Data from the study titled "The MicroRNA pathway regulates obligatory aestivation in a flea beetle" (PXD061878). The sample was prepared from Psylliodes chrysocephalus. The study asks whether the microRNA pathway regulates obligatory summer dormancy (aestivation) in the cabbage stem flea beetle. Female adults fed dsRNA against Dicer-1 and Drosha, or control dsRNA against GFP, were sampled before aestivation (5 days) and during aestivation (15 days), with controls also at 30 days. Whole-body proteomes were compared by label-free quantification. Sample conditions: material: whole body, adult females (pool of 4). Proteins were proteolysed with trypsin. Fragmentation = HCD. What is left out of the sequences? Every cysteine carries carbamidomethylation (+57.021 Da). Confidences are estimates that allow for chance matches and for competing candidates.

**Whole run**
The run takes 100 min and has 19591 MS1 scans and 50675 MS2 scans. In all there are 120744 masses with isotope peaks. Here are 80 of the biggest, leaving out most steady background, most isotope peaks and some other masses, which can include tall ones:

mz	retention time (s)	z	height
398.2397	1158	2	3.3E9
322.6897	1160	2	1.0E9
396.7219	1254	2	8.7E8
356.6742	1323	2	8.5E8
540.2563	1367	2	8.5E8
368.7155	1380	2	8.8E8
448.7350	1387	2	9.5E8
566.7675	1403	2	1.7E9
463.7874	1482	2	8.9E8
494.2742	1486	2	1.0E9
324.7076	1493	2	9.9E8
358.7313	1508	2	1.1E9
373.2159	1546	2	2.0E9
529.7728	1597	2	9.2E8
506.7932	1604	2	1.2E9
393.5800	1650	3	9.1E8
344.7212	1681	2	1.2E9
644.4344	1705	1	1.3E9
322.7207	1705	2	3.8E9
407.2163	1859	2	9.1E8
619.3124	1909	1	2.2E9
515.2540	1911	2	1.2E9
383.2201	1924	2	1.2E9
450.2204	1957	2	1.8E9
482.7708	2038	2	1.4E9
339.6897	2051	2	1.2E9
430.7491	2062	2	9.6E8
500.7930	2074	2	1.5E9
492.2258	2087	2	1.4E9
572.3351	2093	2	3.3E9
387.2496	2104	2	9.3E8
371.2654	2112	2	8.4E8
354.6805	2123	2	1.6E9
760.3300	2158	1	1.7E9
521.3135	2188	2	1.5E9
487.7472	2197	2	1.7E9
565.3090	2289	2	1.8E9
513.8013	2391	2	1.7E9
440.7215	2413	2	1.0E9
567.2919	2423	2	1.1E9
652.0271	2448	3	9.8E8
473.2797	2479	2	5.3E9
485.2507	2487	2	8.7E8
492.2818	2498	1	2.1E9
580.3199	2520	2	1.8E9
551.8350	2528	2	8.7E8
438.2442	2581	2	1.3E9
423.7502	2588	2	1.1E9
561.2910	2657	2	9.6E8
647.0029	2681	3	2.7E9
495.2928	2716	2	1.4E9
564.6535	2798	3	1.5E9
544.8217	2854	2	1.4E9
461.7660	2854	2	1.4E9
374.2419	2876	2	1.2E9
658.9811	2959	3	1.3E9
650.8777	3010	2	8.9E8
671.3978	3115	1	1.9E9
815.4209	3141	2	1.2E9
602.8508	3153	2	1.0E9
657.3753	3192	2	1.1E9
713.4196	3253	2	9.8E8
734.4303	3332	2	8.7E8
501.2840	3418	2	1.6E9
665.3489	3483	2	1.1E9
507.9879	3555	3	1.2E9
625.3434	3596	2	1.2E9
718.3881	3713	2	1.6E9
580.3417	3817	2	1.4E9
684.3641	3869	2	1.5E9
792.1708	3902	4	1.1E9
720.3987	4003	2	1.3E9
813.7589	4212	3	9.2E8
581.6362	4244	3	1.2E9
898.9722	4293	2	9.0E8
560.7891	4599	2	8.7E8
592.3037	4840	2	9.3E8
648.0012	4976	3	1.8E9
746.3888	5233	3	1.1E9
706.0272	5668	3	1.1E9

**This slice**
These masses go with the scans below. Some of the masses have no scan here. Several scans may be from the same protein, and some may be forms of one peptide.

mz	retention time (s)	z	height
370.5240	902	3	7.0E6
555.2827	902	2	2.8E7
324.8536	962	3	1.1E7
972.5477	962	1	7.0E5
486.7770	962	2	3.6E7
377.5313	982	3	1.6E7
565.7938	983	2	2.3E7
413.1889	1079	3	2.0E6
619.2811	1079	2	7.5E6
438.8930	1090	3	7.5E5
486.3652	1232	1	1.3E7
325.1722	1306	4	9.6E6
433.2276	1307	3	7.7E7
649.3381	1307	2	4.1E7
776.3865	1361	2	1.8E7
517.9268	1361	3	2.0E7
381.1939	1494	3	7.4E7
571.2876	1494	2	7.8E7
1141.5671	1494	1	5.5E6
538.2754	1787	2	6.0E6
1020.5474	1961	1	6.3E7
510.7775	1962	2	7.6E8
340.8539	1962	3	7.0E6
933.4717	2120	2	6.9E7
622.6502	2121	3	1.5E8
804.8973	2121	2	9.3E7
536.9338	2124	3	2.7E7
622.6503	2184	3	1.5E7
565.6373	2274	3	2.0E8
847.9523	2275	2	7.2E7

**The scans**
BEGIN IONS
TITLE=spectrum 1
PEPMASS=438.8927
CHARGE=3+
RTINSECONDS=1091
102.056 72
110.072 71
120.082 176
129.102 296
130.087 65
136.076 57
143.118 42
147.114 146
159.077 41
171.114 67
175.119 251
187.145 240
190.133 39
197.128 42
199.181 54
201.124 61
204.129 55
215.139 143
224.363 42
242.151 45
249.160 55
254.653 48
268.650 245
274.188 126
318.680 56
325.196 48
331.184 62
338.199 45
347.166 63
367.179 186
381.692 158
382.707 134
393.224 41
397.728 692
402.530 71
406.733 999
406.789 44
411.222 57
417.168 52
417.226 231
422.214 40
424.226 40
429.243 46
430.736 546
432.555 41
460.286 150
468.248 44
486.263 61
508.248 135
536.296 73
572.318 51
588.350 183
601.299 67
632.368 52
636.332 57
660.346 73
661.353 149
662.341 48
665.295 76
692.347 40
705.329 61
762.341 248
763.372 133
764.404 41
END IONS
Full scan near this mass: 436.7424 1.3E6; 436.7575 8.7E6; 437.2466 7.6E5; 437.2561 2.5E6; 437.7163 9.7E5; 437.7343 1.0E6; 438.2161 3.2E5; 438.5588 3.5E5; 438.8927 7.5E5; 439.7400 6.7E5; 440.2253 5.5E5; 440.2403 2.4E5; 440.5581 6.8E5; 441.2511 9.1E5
Annotation: y1 = 175.119, y2 = 274.188, y5 = 665.295, b3++ = 204.129, b4 = 536.296, b4++ = 268.650, b5++ = 325.196, b6 = 764.404, b6++ = 382.707, y5-CH4SO = 601.299, precursor-CH4SO+++ = 417.226, precursor-H2O+++ = 432.555, imm E = 102.056, imm H = 110.072
Leading candidate: RLHELDM[Oxidation]EVR isolated at M+1 (medium)
From: Paramyosin (PSYICH_LOCUS13448, A0A9P0GES1), if the peptide is right

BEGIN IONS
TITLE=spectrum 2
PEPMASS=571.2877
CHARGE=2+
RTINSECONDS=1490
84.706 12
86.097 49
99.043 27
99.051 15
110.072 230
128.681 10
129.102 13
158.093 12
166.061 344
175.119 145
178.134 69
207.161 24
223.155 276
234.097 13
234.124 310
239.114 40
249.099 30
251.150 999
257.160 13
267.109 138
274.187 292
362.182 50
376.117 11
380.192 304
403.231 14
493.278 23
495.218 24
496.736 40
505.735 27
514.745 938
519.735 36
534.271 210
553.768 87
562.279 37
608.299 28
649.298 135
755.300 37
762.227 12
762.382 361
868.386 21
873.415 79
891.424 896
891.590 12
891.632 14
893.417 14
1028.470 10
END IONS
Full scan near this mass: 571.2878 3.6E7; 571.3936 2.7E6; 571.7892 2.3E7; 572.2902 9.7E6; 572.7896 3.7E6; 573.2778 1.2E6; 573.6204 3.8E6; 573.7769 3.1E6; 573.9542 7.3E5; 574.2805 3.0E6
Annotation: y1 = 175.119, y2 = 274.187, y3 = 403.231, y4 = 534.271, y5 = 649.298, y6 = 762.382, y7 = 891.424, y8++ = 514.745, b2 = 251.150, b3 = 380.192, b4 = 493.278, b5 = 608.299, b7 = 868.386, y1-NH3 = 158.093, y2-NH3 = 257.160, y7-H2O = 873.415, y8-H2O++ = 505.735, b3-H2O = 362.182, a2 = 223.155, precursor-H2O++ = 562.279, internal HE-CO = 239.114, internal HE-H2O = 249.099, internal HE = 267.109, internal DME = 376.117, internal HELD = 495.218, imm L/I = 86.097, imm H = 110.072
Leading candidate: LHELDMEVR (high)
From: Paramyosin (PSYICH_LOCUS13448, A0A9P0GES1)

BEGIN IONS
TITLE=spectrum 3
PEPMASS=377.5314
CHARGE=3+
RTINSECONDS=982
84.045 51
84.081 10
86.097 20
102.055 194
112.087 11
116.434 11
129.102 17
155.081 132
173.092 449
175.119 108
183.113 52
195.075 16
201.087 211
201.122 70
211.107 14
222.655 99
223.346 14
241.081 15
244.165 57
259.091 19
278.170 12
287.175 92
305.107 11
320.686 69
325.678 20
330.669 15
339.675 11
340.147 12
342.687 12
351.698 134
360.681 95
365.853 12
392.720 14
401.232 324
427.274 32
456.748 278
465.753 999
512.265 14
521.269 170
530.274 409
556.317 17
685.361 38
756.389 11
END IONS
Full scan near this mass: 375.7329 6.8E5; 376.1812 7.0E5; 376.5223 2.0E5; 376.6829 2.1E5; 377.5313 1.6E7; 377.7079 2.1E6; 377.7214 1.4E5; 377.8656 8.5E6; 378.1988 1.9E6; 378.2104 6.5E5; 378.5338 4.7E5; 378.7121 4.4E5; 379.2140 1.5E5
Annotation: y1 = 175.119, y3++ = 222.655, y4++ = 287.175, y5++ = 351.698, y6++ = 401.232, y7++ = 465.753, y8++ = 530.274, b2 = 201.087, y3-NH3 = 427.274, y4-NH3 = 556.317, y4-H2O++ = 278.170, y5-NH3 = 685.361, y6-NH3++ = 392.720, y7-H2O++ = 456.748, y8-H2O++ = 521.269, a2 = 173.092, internal EE-H2O = 241.081, internal EE = 259.091, imm E-H2O = 84.045, imm L/I = 86.097, imm E = 102.055, imm R-NH3 = 112.087
Leading candidate: AEEVEELRR (high)
From: Paramyosin (PSYICH_LOCUS13448, A0A9P0GES1)

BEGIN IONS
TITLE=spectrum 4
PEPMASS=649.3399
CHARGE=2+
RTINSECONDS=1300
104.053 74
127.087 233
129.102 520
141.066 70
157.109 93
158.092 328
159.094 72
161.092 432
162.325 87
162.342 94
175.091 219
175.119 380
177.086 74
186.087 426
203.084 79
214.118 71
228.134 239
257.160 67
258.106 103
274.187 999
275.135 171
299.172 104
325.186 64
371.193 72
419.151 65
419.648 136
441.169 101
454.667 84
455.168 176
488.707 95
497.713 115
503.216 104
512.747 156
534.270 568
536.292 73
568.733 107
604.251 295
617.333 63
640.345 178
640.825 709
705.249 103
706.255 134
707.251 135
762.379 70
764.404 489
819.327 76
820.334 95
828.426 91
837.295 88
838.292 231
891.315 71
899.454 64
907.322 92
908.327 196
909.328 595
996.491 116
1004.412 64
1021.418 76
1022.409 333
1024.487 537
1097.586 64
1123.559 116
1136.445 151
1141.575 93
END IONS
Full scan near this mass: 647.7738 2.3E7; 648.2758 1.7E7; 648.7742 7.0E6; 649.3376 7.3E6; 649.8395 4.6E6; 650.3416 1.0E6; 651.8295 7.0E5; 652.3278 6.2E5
Relative to scan 2, this peptide measures about 156.10 Da heavier. Recurring here: that scan's y1, y2, y4 and y6. Shifted by that mass: that scan's b3 to 536.292 (b4 here), b5 to 764.404 (b6 here), b7 to 1024.487 (b8 here).
Annotation: y1 = 175.119, y2 = 274.187, y4 = 534.270, y6 = 762.379, y9 = 1141.575, b4 = 536.292, b6 = 764.404, b8 = 1024.487, b8++ = 512.747, b9 = 1123.559, y1-H2O = 157.109, y1-NH3 = 158.092, y2-NH3 = 257.160, a8 = 996.491, precursor-NH3++ = 640.825, imm M = 104.053, y1-NH3 isotope = 159.094
Leading candidate: RLHELDMEVR (high)
From: Paramyosin (PSYICH_LOCUS13448, A0A9P0GES1)

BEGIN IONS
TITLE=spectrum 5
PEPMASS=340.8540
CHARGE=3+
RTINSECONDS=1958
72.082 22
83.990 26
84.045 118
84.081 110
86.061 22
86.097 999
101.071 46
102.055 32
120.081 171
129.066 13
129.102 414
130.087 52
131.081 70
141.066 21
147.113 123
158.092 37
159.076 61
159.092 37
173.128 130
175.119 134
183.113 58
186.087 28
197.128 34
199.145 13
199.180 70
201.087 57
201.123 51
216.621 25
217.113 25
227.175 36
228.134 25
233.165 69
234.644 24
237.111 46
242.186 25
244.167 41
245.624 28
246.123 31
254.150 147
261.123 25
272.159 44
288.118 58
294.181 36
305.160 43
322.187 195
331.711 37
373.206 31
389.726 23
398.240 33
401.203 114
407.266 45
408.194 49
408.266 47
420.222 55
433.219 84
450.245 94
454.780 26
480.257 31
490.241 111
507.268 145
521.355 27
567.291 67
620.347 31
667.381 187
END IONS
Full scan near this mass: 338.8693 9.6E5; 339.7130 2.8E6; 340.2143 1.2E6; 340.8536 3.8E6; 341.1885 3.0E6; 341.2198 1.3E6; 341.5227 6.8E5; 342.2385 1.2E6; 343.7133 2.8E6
Annotation: y1 = 175.119, y2 = 322.187, y3 = 450.245, y4 = 507.268, y5 = 620.347, b2 = 201.123, b3 = 272.159, b4 = 401.203, y1-NH3 = 158.092, y2-NH3 = 305.160, y3-NH3 = 433.219, y3-NH3++ = 217.113, y4-NH3 = 490.241, y4-NH3++ = 245.624, b2-H2O = 183.113, b3-H2O = 254.150, a2 = 173.128, a3 = 244.167, a4 = 373.206, internal SA-CO = 131.081, internal SA-H2O = 141.066, internal SA = 159.076, internal GQ = 186.087, internal AE = 201.087, internal SAE = 288.118, imm E-H2O = 84.045, imm L/I = 86.097, imm Q = 101.071, imm E = 102.055, imm F = 120.081
Leading candidate: LSAELGQFR (high)
From: Paramyosin (PSYICH_LOCUS13448, A0A9P0GES1)

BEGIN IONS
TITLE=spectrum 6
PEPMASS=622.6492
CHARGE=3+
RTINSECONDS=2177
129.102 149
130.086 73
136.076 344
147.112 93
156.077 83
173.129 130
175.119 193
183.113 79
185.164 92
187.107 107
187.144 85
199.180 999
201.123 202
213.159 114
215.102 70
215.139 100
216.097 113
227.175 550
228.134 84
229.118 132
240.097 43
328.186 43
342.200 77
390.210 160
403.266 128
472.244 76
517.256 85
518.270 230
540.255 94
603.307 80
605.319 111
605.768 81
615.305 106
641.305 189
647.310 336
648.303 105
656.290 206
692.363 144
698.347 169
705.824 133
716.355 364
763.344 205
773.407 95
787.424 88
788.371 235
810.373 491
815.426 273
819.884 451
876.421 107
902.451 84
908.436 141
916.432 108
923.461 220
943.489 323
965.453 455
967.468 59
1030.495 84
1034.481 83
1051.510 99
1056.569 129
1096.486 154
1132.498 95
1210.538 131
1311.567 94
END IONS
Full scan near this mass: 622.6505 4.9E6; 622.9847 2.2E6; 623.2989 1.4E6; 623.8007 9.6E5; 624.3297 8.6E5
Annotation: y1 = 175.119, y3 = 390.210, y4 = 518.270, y5 = 647.310, y6 = 810.373, y7 = 923.461, y8 = 1051.510, b5 = 615.305, b6 = 716.355, b7 = 815.426, b8 = 943.489, b8++ = 472.244, b9 = 1056.569, y8-NH3 = 1034.481, y8-H2O++ = 517.256, b6-H2O = 698.347, imm Y = 136.076
Leading candidate: TRLDETVQLYEQSQR (high)
From: Paramyosin (PSYICH_LOCUS13448, A0A9P0GES1)

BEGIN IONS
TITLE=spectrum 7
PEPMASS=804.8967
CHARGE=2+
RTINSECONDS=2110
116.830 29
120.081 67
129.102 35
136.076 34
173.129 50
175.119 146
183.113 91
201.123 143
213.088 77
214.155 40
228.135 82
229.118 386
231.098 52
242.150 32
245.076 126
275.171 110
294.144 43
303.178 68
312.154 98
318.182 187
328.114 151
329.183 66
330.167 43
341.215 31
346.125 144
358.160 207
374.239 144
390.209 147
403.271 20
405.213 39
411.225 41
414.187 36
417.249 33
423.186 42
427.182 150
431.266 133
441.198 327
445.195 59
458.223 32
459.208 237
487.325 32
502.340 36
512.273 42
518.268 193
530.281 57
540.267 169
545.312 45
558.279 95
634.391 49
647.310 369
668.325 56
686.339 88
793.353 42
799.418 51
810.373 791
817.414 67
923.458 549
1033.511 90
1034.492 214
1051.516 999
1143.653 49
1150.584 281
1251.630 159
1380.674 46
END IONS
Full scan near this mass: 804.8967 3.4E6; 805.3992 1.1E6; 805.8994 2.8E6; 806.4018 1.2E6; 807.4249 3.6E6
Relative to scan 6, the neutral mass is about 257.15 Da lighter. The peaks in common include that scan's y1, y3, y4, y5, y6, y7 and y8. Moved by the same mass: that scan's b5 to 358.160 (b3 here), b6 to 459.208 (b4 here), b7 to 558.279 (b5 here), b8 to 686.339 (b6 here), b9 to 799.418 (b7 here).
Annotation: y1 = 175.119, y2 = 303.178, y3 = 390.209, y4 = 518.268, y5 = 647.310, y6 = 810.373, y7 = 923.458, y8 = 1051.516, y9 = 1150.584, y10 = 1251.630, y11 = 1380.674, b2 = 229.118, b3 = 358.160, b4 = 459.208, b5 = 558.279, b6 = 686.339, b7 = 799.418, y6-NH3 = 793.353, y8-H2O = 1033.511, y8-NH3 = 1034.492, b4-H2O = 441.198, b5-H2O = 540.267, b6-H2O = 668.325, a2 = 201.123, a3 = 330.167, a5 = 530.281, internal ET-H2O = 213.088, internal QL-CO = 214.155, internal VQ = 228.135, internal ET = 231.098, internal QL = 242.150, internal DE = 245.076, internal DET-H2O = 328.114, internal TVQ = 329.183, internal DET = 346.125, internal QLY = 405.213, internal DETV = 445.195, internal ETVQ = 458.223, imm Y = 136.076
Leading candidate: LDETVQLYEQSQR (high)
From: Paramyosin (PSYICH_LOCUS13448, A0A9P0GES1)

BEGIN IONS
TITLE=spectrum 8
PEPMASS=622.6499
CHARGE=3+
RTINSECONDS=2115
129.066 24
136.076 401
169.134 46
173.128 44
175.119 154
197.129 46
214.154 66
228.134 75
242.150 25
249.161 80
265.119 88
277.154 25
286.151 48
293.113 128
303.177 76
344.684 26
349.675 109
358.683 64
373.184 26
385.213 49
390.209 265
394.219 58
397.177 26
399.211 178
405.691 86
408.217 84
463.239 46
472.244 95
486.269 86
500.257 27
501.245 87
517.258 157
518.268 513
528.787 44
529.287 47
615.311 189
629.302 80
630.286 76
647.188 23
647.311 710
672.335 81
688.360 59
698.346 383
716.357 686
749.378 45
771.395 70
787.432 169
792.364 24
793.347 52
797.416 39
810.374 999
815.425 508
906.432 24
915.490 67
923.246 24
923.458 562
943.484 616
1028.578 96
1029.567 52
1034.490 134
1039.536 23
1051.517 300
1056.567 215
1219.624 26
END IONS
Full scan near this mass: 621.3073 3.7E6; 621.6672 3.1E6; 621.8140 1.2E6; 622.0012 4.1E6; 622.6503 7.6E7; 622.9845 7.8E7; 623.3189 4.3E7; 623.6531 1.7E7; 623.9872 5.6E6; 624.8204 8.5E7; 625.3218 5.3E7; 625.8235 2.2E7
The same precursor as scan 6. Shared peaks include scan 6's b9, y1, y3, y4, y5, y6, y7 and y8.
Annotation: y1 = 175.119, y2 = 303.177, y3 = 390.209, y4 = 518.268, y5 = 647.311, y6 = 810.374, y6++ = 405.691, y7 = 923.458, y8 = 1051.517, b4 = 486.269, b5 = 615.311, b6 = 716.357, b6++ = 358.683, b7 = 815.425, b7++ = 408.217, b8 = 943.484, b8++ = 472.244, b9 = 1056.567, b9++ = 528.787, b10 = 1219.624, y2-NH3 = 286.151, y3-NH3 = 373.184, y4-H2O = 500.257, y4-NH3 = 501.245, y5-H2O = 629.302, y5-NH3 = 630.286, y6-H2O = 792.364, y6-NH3 = 793.347, y6-NH3++ = 397.177, y7-NH3 = 906.432, y8-NH3 = 1034.490, y8-H2O++ = 517.258, b6-H2O = 698.346, b6-H2O++ = 349.675, b7-H2O = 797.416, b7-H2O++ = 399.211, b8-H2O++ = 463.239, b9-NH3 = 1039.536, a6 = 688.360, a7 = 787.432, a8 = 915.490, a9 = 1028.578, internal QL-CO = 214.154, internal VQ = 228.134, internal QL = 242.150, internal LY-CO = 249.161, internal YE-CO = 265.119, internal LY = 277.154, internal YE = 293.113, imm Y = 136.076, b9++ isotope = 529.287
Leading candidate: TRLDETVQLYEQSQR (high)
From: Paramyosin (PSYICH_LOCUS13448, A0A9P0GES1)

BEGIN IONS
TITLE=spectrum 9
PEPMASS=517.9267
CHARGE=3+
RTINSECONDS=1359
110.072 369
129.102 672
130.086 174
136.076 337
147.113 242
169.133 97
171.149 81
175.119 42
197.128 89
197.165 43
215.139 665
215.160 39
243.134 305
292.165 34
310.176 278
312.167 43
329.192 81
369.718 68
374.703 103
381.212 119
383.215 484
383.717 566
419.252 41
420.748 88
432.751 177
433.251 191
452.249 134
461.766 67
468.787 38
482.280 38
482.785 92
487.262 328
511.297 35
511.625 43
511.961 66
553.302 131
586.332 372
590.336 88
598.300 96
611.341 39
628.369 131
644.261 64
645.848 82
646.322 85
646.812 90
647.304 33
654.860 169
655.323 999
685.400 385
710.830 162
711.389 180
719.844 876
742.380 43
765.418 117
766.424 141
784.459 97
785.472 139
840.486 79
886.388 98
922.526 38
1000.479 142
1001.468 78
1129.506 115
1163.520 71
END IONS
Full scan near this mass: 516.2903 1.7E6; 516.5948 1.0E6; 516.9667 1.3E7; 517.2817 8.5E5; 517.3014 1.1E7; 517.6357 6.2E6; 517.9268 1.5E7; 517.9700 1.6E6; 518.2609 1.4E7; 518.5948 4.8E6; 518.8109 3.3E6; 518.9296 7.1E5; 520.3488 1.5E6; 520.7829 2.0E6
Annotation: y1 = 147.113, y2 = 310.176, y3 = 381.212, y4 = 452.249, y5 = 553.302, y10++ = 598.300, y11++ = 655.323, y12++ = 719.844, b2 = 243.134, b7 = 886.388, y1-H2O = 129.102, y1-NH3 = 130.086, y2-H2O = 292.165, y11-H2O++ = 646.322, y11-NH3++ = 646.812, a2 = 215.139, imm Y = 136.076
Leading candidate: LENERDELTAAYK (high)
From: Paramyosin (PSYICH_LOCUS13448, A0A9P0GES1)
Probably co-isolated: KLETGVHVVVGTPGR, charge 3, m/z 516.97; its peaks: y1 = 175.119, y3 = 329.192, y5 = 487.262, y6 = 586.332, b6 = 628.369, y7 = 685.400

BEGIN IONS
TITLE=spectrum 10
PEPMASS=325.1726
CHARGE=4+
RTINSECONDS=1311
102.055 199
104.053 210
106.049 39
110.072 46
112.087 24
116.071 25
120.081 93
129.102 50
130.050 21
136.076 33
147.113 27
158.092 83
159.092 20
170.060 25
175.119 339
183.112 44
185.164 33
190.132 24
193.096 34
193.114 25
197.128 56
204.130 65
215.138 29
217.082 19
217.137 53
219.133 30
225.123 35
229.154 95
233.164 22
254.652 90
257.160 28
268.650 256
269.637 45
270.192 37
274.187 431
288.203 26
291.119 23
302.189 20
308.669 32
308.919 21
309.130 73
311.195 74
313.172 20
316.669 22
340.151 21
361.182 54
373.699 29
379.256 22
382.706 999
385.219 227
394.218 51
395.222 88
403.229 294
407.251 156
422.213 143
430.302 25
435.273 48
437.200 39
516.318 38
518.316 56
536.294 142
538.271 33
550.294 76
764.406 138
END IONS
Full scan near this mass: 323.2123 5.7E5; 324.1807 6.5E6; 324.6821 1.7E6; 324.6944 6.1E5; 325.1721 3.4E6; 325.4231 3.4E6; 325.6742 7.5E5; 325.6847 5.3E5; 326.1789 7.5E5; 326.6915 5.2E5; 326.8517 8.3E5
Same neutral mass as scan 4, in a different charge state and at about the same time. Recurring here: scan 4's b4, b6, y1 and y2.
Annotation: y1 = 175.119, y2 = 274.187, y3 = 403.229, b2 = 270.192, b3 = 407.251, b3++ = 204.130, b4 = 536.294, b4++ = 268.650, b6 = 764.406, b6++ = 382.706, y1-NH3 = 158.092, y2-NH3 = 257.160, y3-H2O = 385.219, y3-H2O++ = 193.114, b6-H2O++ = 373.699, a3 = 379.256, imm E = 102.055, imm M = 104.053, imm H = 110.072, imm R-NH3 = 112.087
Leading candidate: RLHELDMEVR (high)
From: Paramyosin (PSYICH_LOCUS13448, A0A9P0GES1)

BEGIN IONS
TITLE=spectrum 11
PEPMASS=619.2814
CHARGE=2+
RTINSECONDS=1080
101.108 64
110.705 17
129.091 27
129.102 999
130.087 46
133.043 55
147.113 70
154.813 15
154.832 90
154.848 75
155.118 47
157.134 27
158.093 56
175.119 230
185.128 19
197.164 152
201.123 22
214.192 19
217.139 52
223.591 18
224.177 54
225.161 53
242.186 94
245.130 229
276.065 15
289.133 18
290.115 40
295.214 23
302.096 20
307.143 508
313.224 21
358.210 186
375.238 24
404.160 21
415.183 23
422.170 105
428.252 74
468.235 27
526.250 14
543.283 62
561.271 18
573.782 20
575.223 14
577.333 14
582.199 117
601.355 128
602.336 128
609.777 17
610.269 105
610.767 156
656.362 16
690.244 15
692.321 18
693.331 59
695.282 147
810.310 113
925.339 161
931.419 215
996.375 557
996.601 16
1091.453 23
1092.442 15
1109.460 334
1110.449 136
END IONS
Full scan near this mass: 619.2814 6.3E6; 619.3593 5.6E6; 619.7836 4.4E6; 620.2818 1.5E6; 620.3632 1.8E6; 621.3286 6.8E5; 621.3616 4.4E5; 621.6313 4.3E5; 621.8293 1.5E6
Annotation: y1 = 147.113, y2 = 307.143, y3 = 422.170, y4 = 582.199, y5 = 695.282, y6 = 810.310, y7 = 925.339, y8 = 996.375, y9 = 1109.460, b2 = 242.186, b3 = 313.224, b4 = 428.252, b5 = 543.283, b6 = 656.362, b8 = 931.419, b9 = 1091.453, y1-H2O = 129.102, y1-NH3 = 130.087, y2-H2O = 289.133, y2-NH3 = 290.115, y3-H2O = 404.160, y9-NH3 = 1092.442, b2-H2O = 224.177, b2-NH3 = 225.161, b3-H2O = 295.214, b5-NH3 = 526.250, a1 = 101.108, a2 = 214.192, precursor-H2O++ = 610.269, precursor-NH3++ = 610.767, internal LA-CO = 157.134, internal LA = 185.128, internal CD = 276.065, internal ADD = 302.096, internal LADD = 415.183, imm C(cam) = 133.043
Leading candidate: KLADDLCDCK (high)
From: Paramyosin (PSYICH_LOCUS13448, A0A9P0GES1)

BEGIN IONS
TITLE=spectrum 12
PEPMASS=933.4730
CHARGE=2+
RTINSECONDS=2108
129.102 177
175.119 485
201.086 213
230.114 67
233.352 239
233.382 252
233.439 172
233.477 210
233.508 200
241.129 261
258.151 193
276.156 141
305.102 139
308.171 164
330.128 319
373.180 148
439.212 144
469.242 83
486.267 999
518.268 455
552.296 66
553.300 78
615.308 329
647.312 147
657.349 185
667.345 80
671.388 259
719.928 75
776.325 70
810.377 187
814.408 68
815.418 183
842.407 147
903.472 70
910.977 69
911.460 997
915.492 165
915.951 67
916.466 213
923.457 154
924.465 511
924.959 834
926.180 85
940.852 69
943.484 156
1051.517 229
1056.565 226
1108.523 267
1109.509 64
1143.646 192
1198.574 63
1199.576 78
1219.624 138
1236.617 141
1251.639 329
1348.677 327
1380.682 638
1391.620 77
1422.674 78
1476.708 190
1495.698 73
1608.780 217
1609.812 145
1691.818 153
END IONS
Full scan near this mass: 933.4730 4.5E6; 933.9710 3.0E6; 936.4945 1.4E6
The same neutral mass as scan 8, in a different charge state and at about the same time. Shared peaks include that scan's b9, b10, y1, y4, y5, y6, y7 and y8.
Annotation: y1 = 175.119, y4 = 518.268, y5 = 647.312, y6 = 810.377, y7 = 923.457, y8 = 1051.517, y10 = 1251.639, y11 = 1380.682, y12 = 1495.698, y13 = 1608.780, b2 = 258.151, b4 = 486.267, b5 = 615.308, b7 = 815.418, b8 = 943.484, b9 = 1056.565, b10 = 1219.624, b11 = 1348.677, b14 = 1691.818, y3-NH3 = 373.180, b2-NH3 = 241.129, b4-NH3 = 469.242, a8 = 915.492, precursor-H2O++ = 924.465, precursor-NH3++ = 924.959
Leading candidate: TRLDETVQLYEQSQR (high)
From: Paramyosin (PSYICH_LOCUS13448, A0A9P0GES1)

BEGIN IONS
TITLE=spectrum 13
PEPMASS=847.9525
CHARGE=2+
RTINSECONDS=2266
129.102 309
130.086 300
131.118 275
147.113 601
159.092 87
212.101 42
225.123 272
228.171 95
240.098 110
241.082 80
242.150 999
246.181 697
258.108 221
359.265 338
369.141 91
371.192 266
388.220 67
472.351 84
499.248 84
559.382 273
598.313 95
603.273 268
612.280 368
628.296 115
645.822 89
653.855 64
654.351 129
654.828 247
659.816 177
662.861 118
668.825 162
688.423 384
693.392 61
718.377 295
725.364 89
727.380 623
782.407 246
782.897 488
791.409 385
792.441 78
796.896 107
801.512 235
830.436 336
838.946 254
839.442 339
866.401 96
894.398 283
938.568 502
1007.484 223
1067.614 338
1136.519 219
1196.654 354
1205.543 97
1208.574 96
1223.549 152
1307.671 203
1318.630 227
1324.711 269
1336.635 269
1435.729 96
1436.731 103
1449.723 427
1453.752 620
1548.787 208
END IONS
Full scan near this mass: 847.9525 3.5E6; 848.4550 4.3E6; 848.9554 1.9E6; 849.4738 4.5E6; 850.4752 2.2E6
Annotation: y1 = 147.113, y2 = 246.181, y3 = 359.265, y4 = 472.351, y5 = 559.382, y6 = 688.423, y7 = 801.512, y8 = 938.568, y9 = 1067.614, y10 = 1196.654, y11 = 1324.711, y11++ = 662.861, y12 = 1453.752, y12++ = 727.380, y13++ = 791.409, b2 = 242.150, b3 = 371.192, b4 = 499.248, b5 = 628.296, b7 = 894.398, b8 = 1007.484, b9 = 1136.519, b10 = 1223.549, b10++ = 612.280, b11 = 1336.635, b11++ = 668.825, b12 = 1449.723, b12++ = 725.364, b13 = 1548.787, y1-H2O = 129.102, y1-NH3 = 130.086, y2-H2O = 228.171, y11-NH3 = 1307.671, y11-H2O++ = 653.855, y11-NH3++ = 654.351, y12-H2O = 1435.729, y12-NH3 = 1436.731, y12-H2O++ = 718.377, y13-H2O++ = 782.407, y13-NH3++ = 782.897, b2-NH3 = 225.123, b10-H2O = 1205.543, b10-H2O++ = 603.273, b11-H2O = 1318.630, b11-H2O++ = 659.816, a7 = 866.401, precursor-H2O++ = 838.946, precursor-NH3++ = 839.442, internal QE-H2O = 240.098, internal QE = 258.108
Leading candidate: IQEQEEHIESLLVK (high)
From: Paramyosin (PSYICH_LOCUS13448, A0A9P0GES1)

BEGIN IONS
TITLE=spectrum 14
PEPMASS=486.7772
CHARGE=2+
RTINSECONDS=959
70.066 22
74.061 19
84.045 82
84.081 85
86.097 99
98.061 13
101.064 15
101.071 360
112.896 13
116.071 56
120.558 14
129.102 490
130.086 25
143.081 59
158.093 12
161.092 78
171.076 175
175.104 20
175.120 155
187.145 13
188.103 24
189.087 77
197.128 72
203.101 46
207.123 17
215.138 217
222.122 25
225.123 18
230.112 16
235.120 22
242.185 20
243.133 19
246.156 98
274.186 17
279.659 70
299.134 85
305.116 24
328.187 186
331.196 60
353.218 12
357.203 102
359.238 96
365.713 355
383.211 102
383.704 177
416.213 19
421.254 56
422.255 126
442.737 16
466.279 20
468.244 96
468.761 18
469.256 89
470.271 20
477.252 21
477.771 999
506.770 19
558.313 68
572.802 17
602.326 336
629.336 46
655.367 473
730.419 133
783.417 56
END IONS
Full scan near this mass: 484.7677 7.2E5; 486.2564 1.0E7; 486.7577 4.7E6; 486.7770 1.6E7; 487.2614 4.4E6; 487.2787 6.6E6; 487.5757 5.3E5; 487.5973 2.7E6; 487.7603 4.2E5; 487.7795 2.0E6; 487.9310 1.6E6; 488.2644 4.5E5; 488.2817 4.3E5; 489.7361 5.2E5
Annotation: y1 = 175.120, y2 = 246.156, y3 = 359.238, y5 = 602.326, y6 = 730.419, y6++ = 365.713, y7++ = 422.255, b2 = 243.133, y1-NH3 = 158.093, y4-NH3 = 470.271, y6-NH3++ = 357.203, b2-H2O = 225.123, b3-H2O = 353.218, b4-H2O = 468.244, b4-NH3++ = 235.120, a2 = 215.138, precursor-H2O++ = 477.771, internal LK = 242.185, imm E-H2O = 84.045, imm K-NH3 = 84.081, imm L/I = 86.097, imm Q = 101.071
Leading candidate: ELKDQLAR (fairly high)
From: Paramyosin (PSYICH_LOCUS13448, A0A9P0GES1)

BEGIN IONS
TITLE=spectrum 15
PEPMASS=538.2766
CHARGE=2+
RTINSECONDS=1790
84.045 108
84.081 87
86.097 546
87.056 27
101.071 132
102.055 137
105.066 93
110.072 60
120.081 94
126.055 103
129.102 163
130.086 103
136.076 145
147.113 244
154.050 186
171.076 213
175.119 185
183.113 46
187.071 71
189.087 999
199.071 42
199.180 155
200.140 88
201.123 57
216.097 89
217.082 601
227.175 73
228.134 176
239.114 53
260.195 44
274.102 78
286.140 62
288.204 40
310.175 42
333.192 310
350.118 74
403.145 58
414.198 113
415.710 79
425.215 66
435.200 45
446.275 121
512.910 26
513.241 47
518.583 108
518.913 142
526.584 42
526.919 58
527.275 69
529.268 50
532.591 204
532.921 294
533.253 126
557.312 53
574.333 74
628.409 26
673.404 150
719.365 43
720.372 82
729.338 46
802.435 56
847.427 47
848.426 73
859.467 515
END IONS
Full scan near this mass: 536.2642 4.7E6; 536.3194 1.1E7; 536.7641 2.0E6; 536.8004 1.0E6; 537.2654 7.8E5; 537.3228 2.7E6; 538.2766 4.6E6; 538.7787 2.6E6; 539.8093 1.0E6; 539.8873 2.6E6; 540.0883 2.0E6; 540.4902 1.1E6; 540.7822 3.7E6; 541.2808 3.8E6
Annotation: y1 = 147.113, y2 = 333.192, y3 = 446.275, y4 = 574.333, y5 = 673.404, y7 = 859.467, b2 = 217.082, b3 = 274.102, b4 = 403.145, y1-H2O = 129.102, y1-NH3 = 130.086, y4-NH3 = 557.312, b2-H2O = 199.071, a2 = 189.087, precursor-H2O++ = 529.268, internal Q[Deamidated]G = 187.071, internal VQ-CO = 200.140, internal VQ = 228.134, internal GEV = 286.140, internal GEVQ = 414.198, imm E-H2O = 84.045, imm K-NH3 = 84.081, imm L/I = 86.097, imm Q = 101.071, imm E = 102.055
Leading candidate: SQ[Deamidated]GEVQIWK (high)
From: Paramyosin (PSYICH_LOCUS13448, A0A9P0GES1)

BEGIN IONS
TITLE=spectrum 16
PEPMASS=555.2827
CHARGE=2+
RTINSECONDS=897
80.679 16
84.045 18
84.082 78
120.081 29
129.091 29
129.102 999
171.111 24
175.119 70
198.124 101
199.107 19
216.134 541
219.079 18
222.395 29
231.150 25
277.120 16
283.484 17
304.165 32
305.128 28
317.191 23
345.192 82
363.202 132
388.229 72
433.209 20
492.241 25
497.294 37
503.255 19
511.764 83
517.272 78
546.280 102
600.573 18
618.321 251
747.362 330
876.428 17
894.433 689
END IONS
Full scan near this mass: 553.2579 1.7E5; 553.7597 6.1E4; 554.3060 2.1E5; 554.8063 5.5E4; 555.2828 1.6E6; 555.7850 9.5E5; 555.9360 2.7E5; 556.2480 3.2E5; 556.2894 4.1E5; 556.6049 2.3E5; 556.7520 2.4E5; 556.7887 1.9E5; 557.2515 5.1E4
Annotation: y1 = 175.119, y3 = 317.191, y4 = 388.229, y5 = 517.272, y6 = 618.321, y7 = 747.362, y8 = 894.433, y9++ = 511.764, b2 = 216.134, b3 = 363.202, b4 = 492.241, y9-NH3++ = 503.255, b2-H2O = 198.124, b2-NH3 = 199.107, b3-H2O = 345.192, precursor-H2O++ = 546.280, internal FE = 277.120, imm E-H2O = 84.045, imm K-NH3 = 84.082, imm F = 120.081
Leading candidate: SKFETEAAAR (high)
From: Paramyosin (PSYICH_LOCUS13448, A0A9P0GES1)

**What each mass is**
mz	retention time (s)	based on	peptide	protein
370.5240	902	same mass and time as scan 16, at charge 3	SKFETEAAAR	Paramyosin (A0A9P0GES1)
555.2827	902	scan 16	SKFETEAAAR	Paramyosin (A0A9P0GES1)
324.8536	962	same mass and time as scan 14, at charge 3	ELKDQLAR	Paramyosin (A0A9P0GES1)
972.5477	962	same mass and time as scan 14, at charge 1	ELKDQLAR	Paramyosin (A0A9P0GES1)
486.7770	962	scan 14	ELKDQLAR	Paramyosin (A0A9P0GES1)
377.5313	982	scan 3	AEEVEELRR	Paramyosin (A0A9P0GES1)
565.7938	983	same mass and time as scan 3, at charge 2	AEEVEELRR	Paramyosin (A0A9P0GES1)
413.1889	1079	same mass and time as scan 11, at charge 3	KLADDLCDCK	Paramyosin (A0A9P0GES1)
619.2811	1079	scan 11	KLADDLCDCK	Paramyosin (A0A9P0GES1)
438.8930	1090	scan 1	RLHELDM[Oxidation]EVR isolated at M+1 (uncertain)	Paramyosin (A0A9P0GES1), if the peptide is right
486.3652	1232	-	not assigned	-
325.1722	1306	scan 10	RLHELDMEVR	Paramyosin (A0A9P0GES1)
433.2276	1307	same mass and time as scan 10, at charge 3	RLHELDMEVR	Paramyosin (A0A9P0GES1)
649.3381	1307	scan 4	RLHELDMEVR	Paramyosin (A0A9P0GES1)
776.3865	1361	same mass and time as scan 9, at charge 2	LENERDELTAAYK	Paramyosin (A0A9P0GES1)
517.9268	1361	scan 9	LENERDELTAAYK	Paramyosin (A0A9P0GES1)
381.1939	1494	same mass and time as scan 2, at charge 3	LHELDMEVR	Paramyosin (A0A9P0GES1)
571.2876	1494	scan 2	LHELDMEVR	Paramyosin (A0A9P0GES1)
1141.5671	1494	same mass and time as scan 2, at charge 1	LHELDMEVR	Paramyosin (A0A9P0GES1)
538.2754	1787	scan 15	SQ[Deamidated]GEVQIWK	Paramyosin (A0A9P0GES1)
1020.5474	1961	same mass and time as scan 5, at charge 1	LSAELGQFR	Paramyosin (A0A9P0GES1)
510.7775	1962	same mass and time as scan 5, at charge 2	LSAELGQFR	Paramyosin (A0A9P0GES1)
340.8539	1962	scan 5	LSAELGQFR	Paramyosin (A0A9P0GES1)
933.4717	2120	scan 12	TRLDETVQLYEQSQR	Paramyosin (A0A9P0GES1)
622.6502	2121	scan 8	TRLDETVQLYEQSQR	Paramyosin (A0A9P0GES1)
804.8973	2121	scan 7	LDETVQLYEQSQR	Paramyosin (A0A9P0GES1)
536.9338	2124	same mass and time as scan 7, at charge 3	LDETVQLYEQSQR	Paramyosin (A0A9P0GES1)
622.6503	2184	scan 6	TRLDETVQLYEQSQR	Paramyosin (A0A9P0GES1)
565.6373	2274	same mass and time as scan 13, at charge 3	IQEQEEHIESLLVK	Paramyosin (A0A9P0GES1)
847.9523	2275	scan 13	IQEQEEHIESLLVK	Paramyosin (A0A9P0GES1)

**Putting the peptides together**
- Scans 2, 3, 4, 5, 6, 7, 8, 9, 10, 11, 12, 13, 14, 15 and 16: 12 peptides of Paramyosin (PSYICH_LOCUS13448, A0A9P0GES1). These scans cover residues 292-319, 325-338, 386-400, 421-428, 432-441, 450-459, 461-473 and 489-497 of its 878 residues. Scan 1 may belong here too.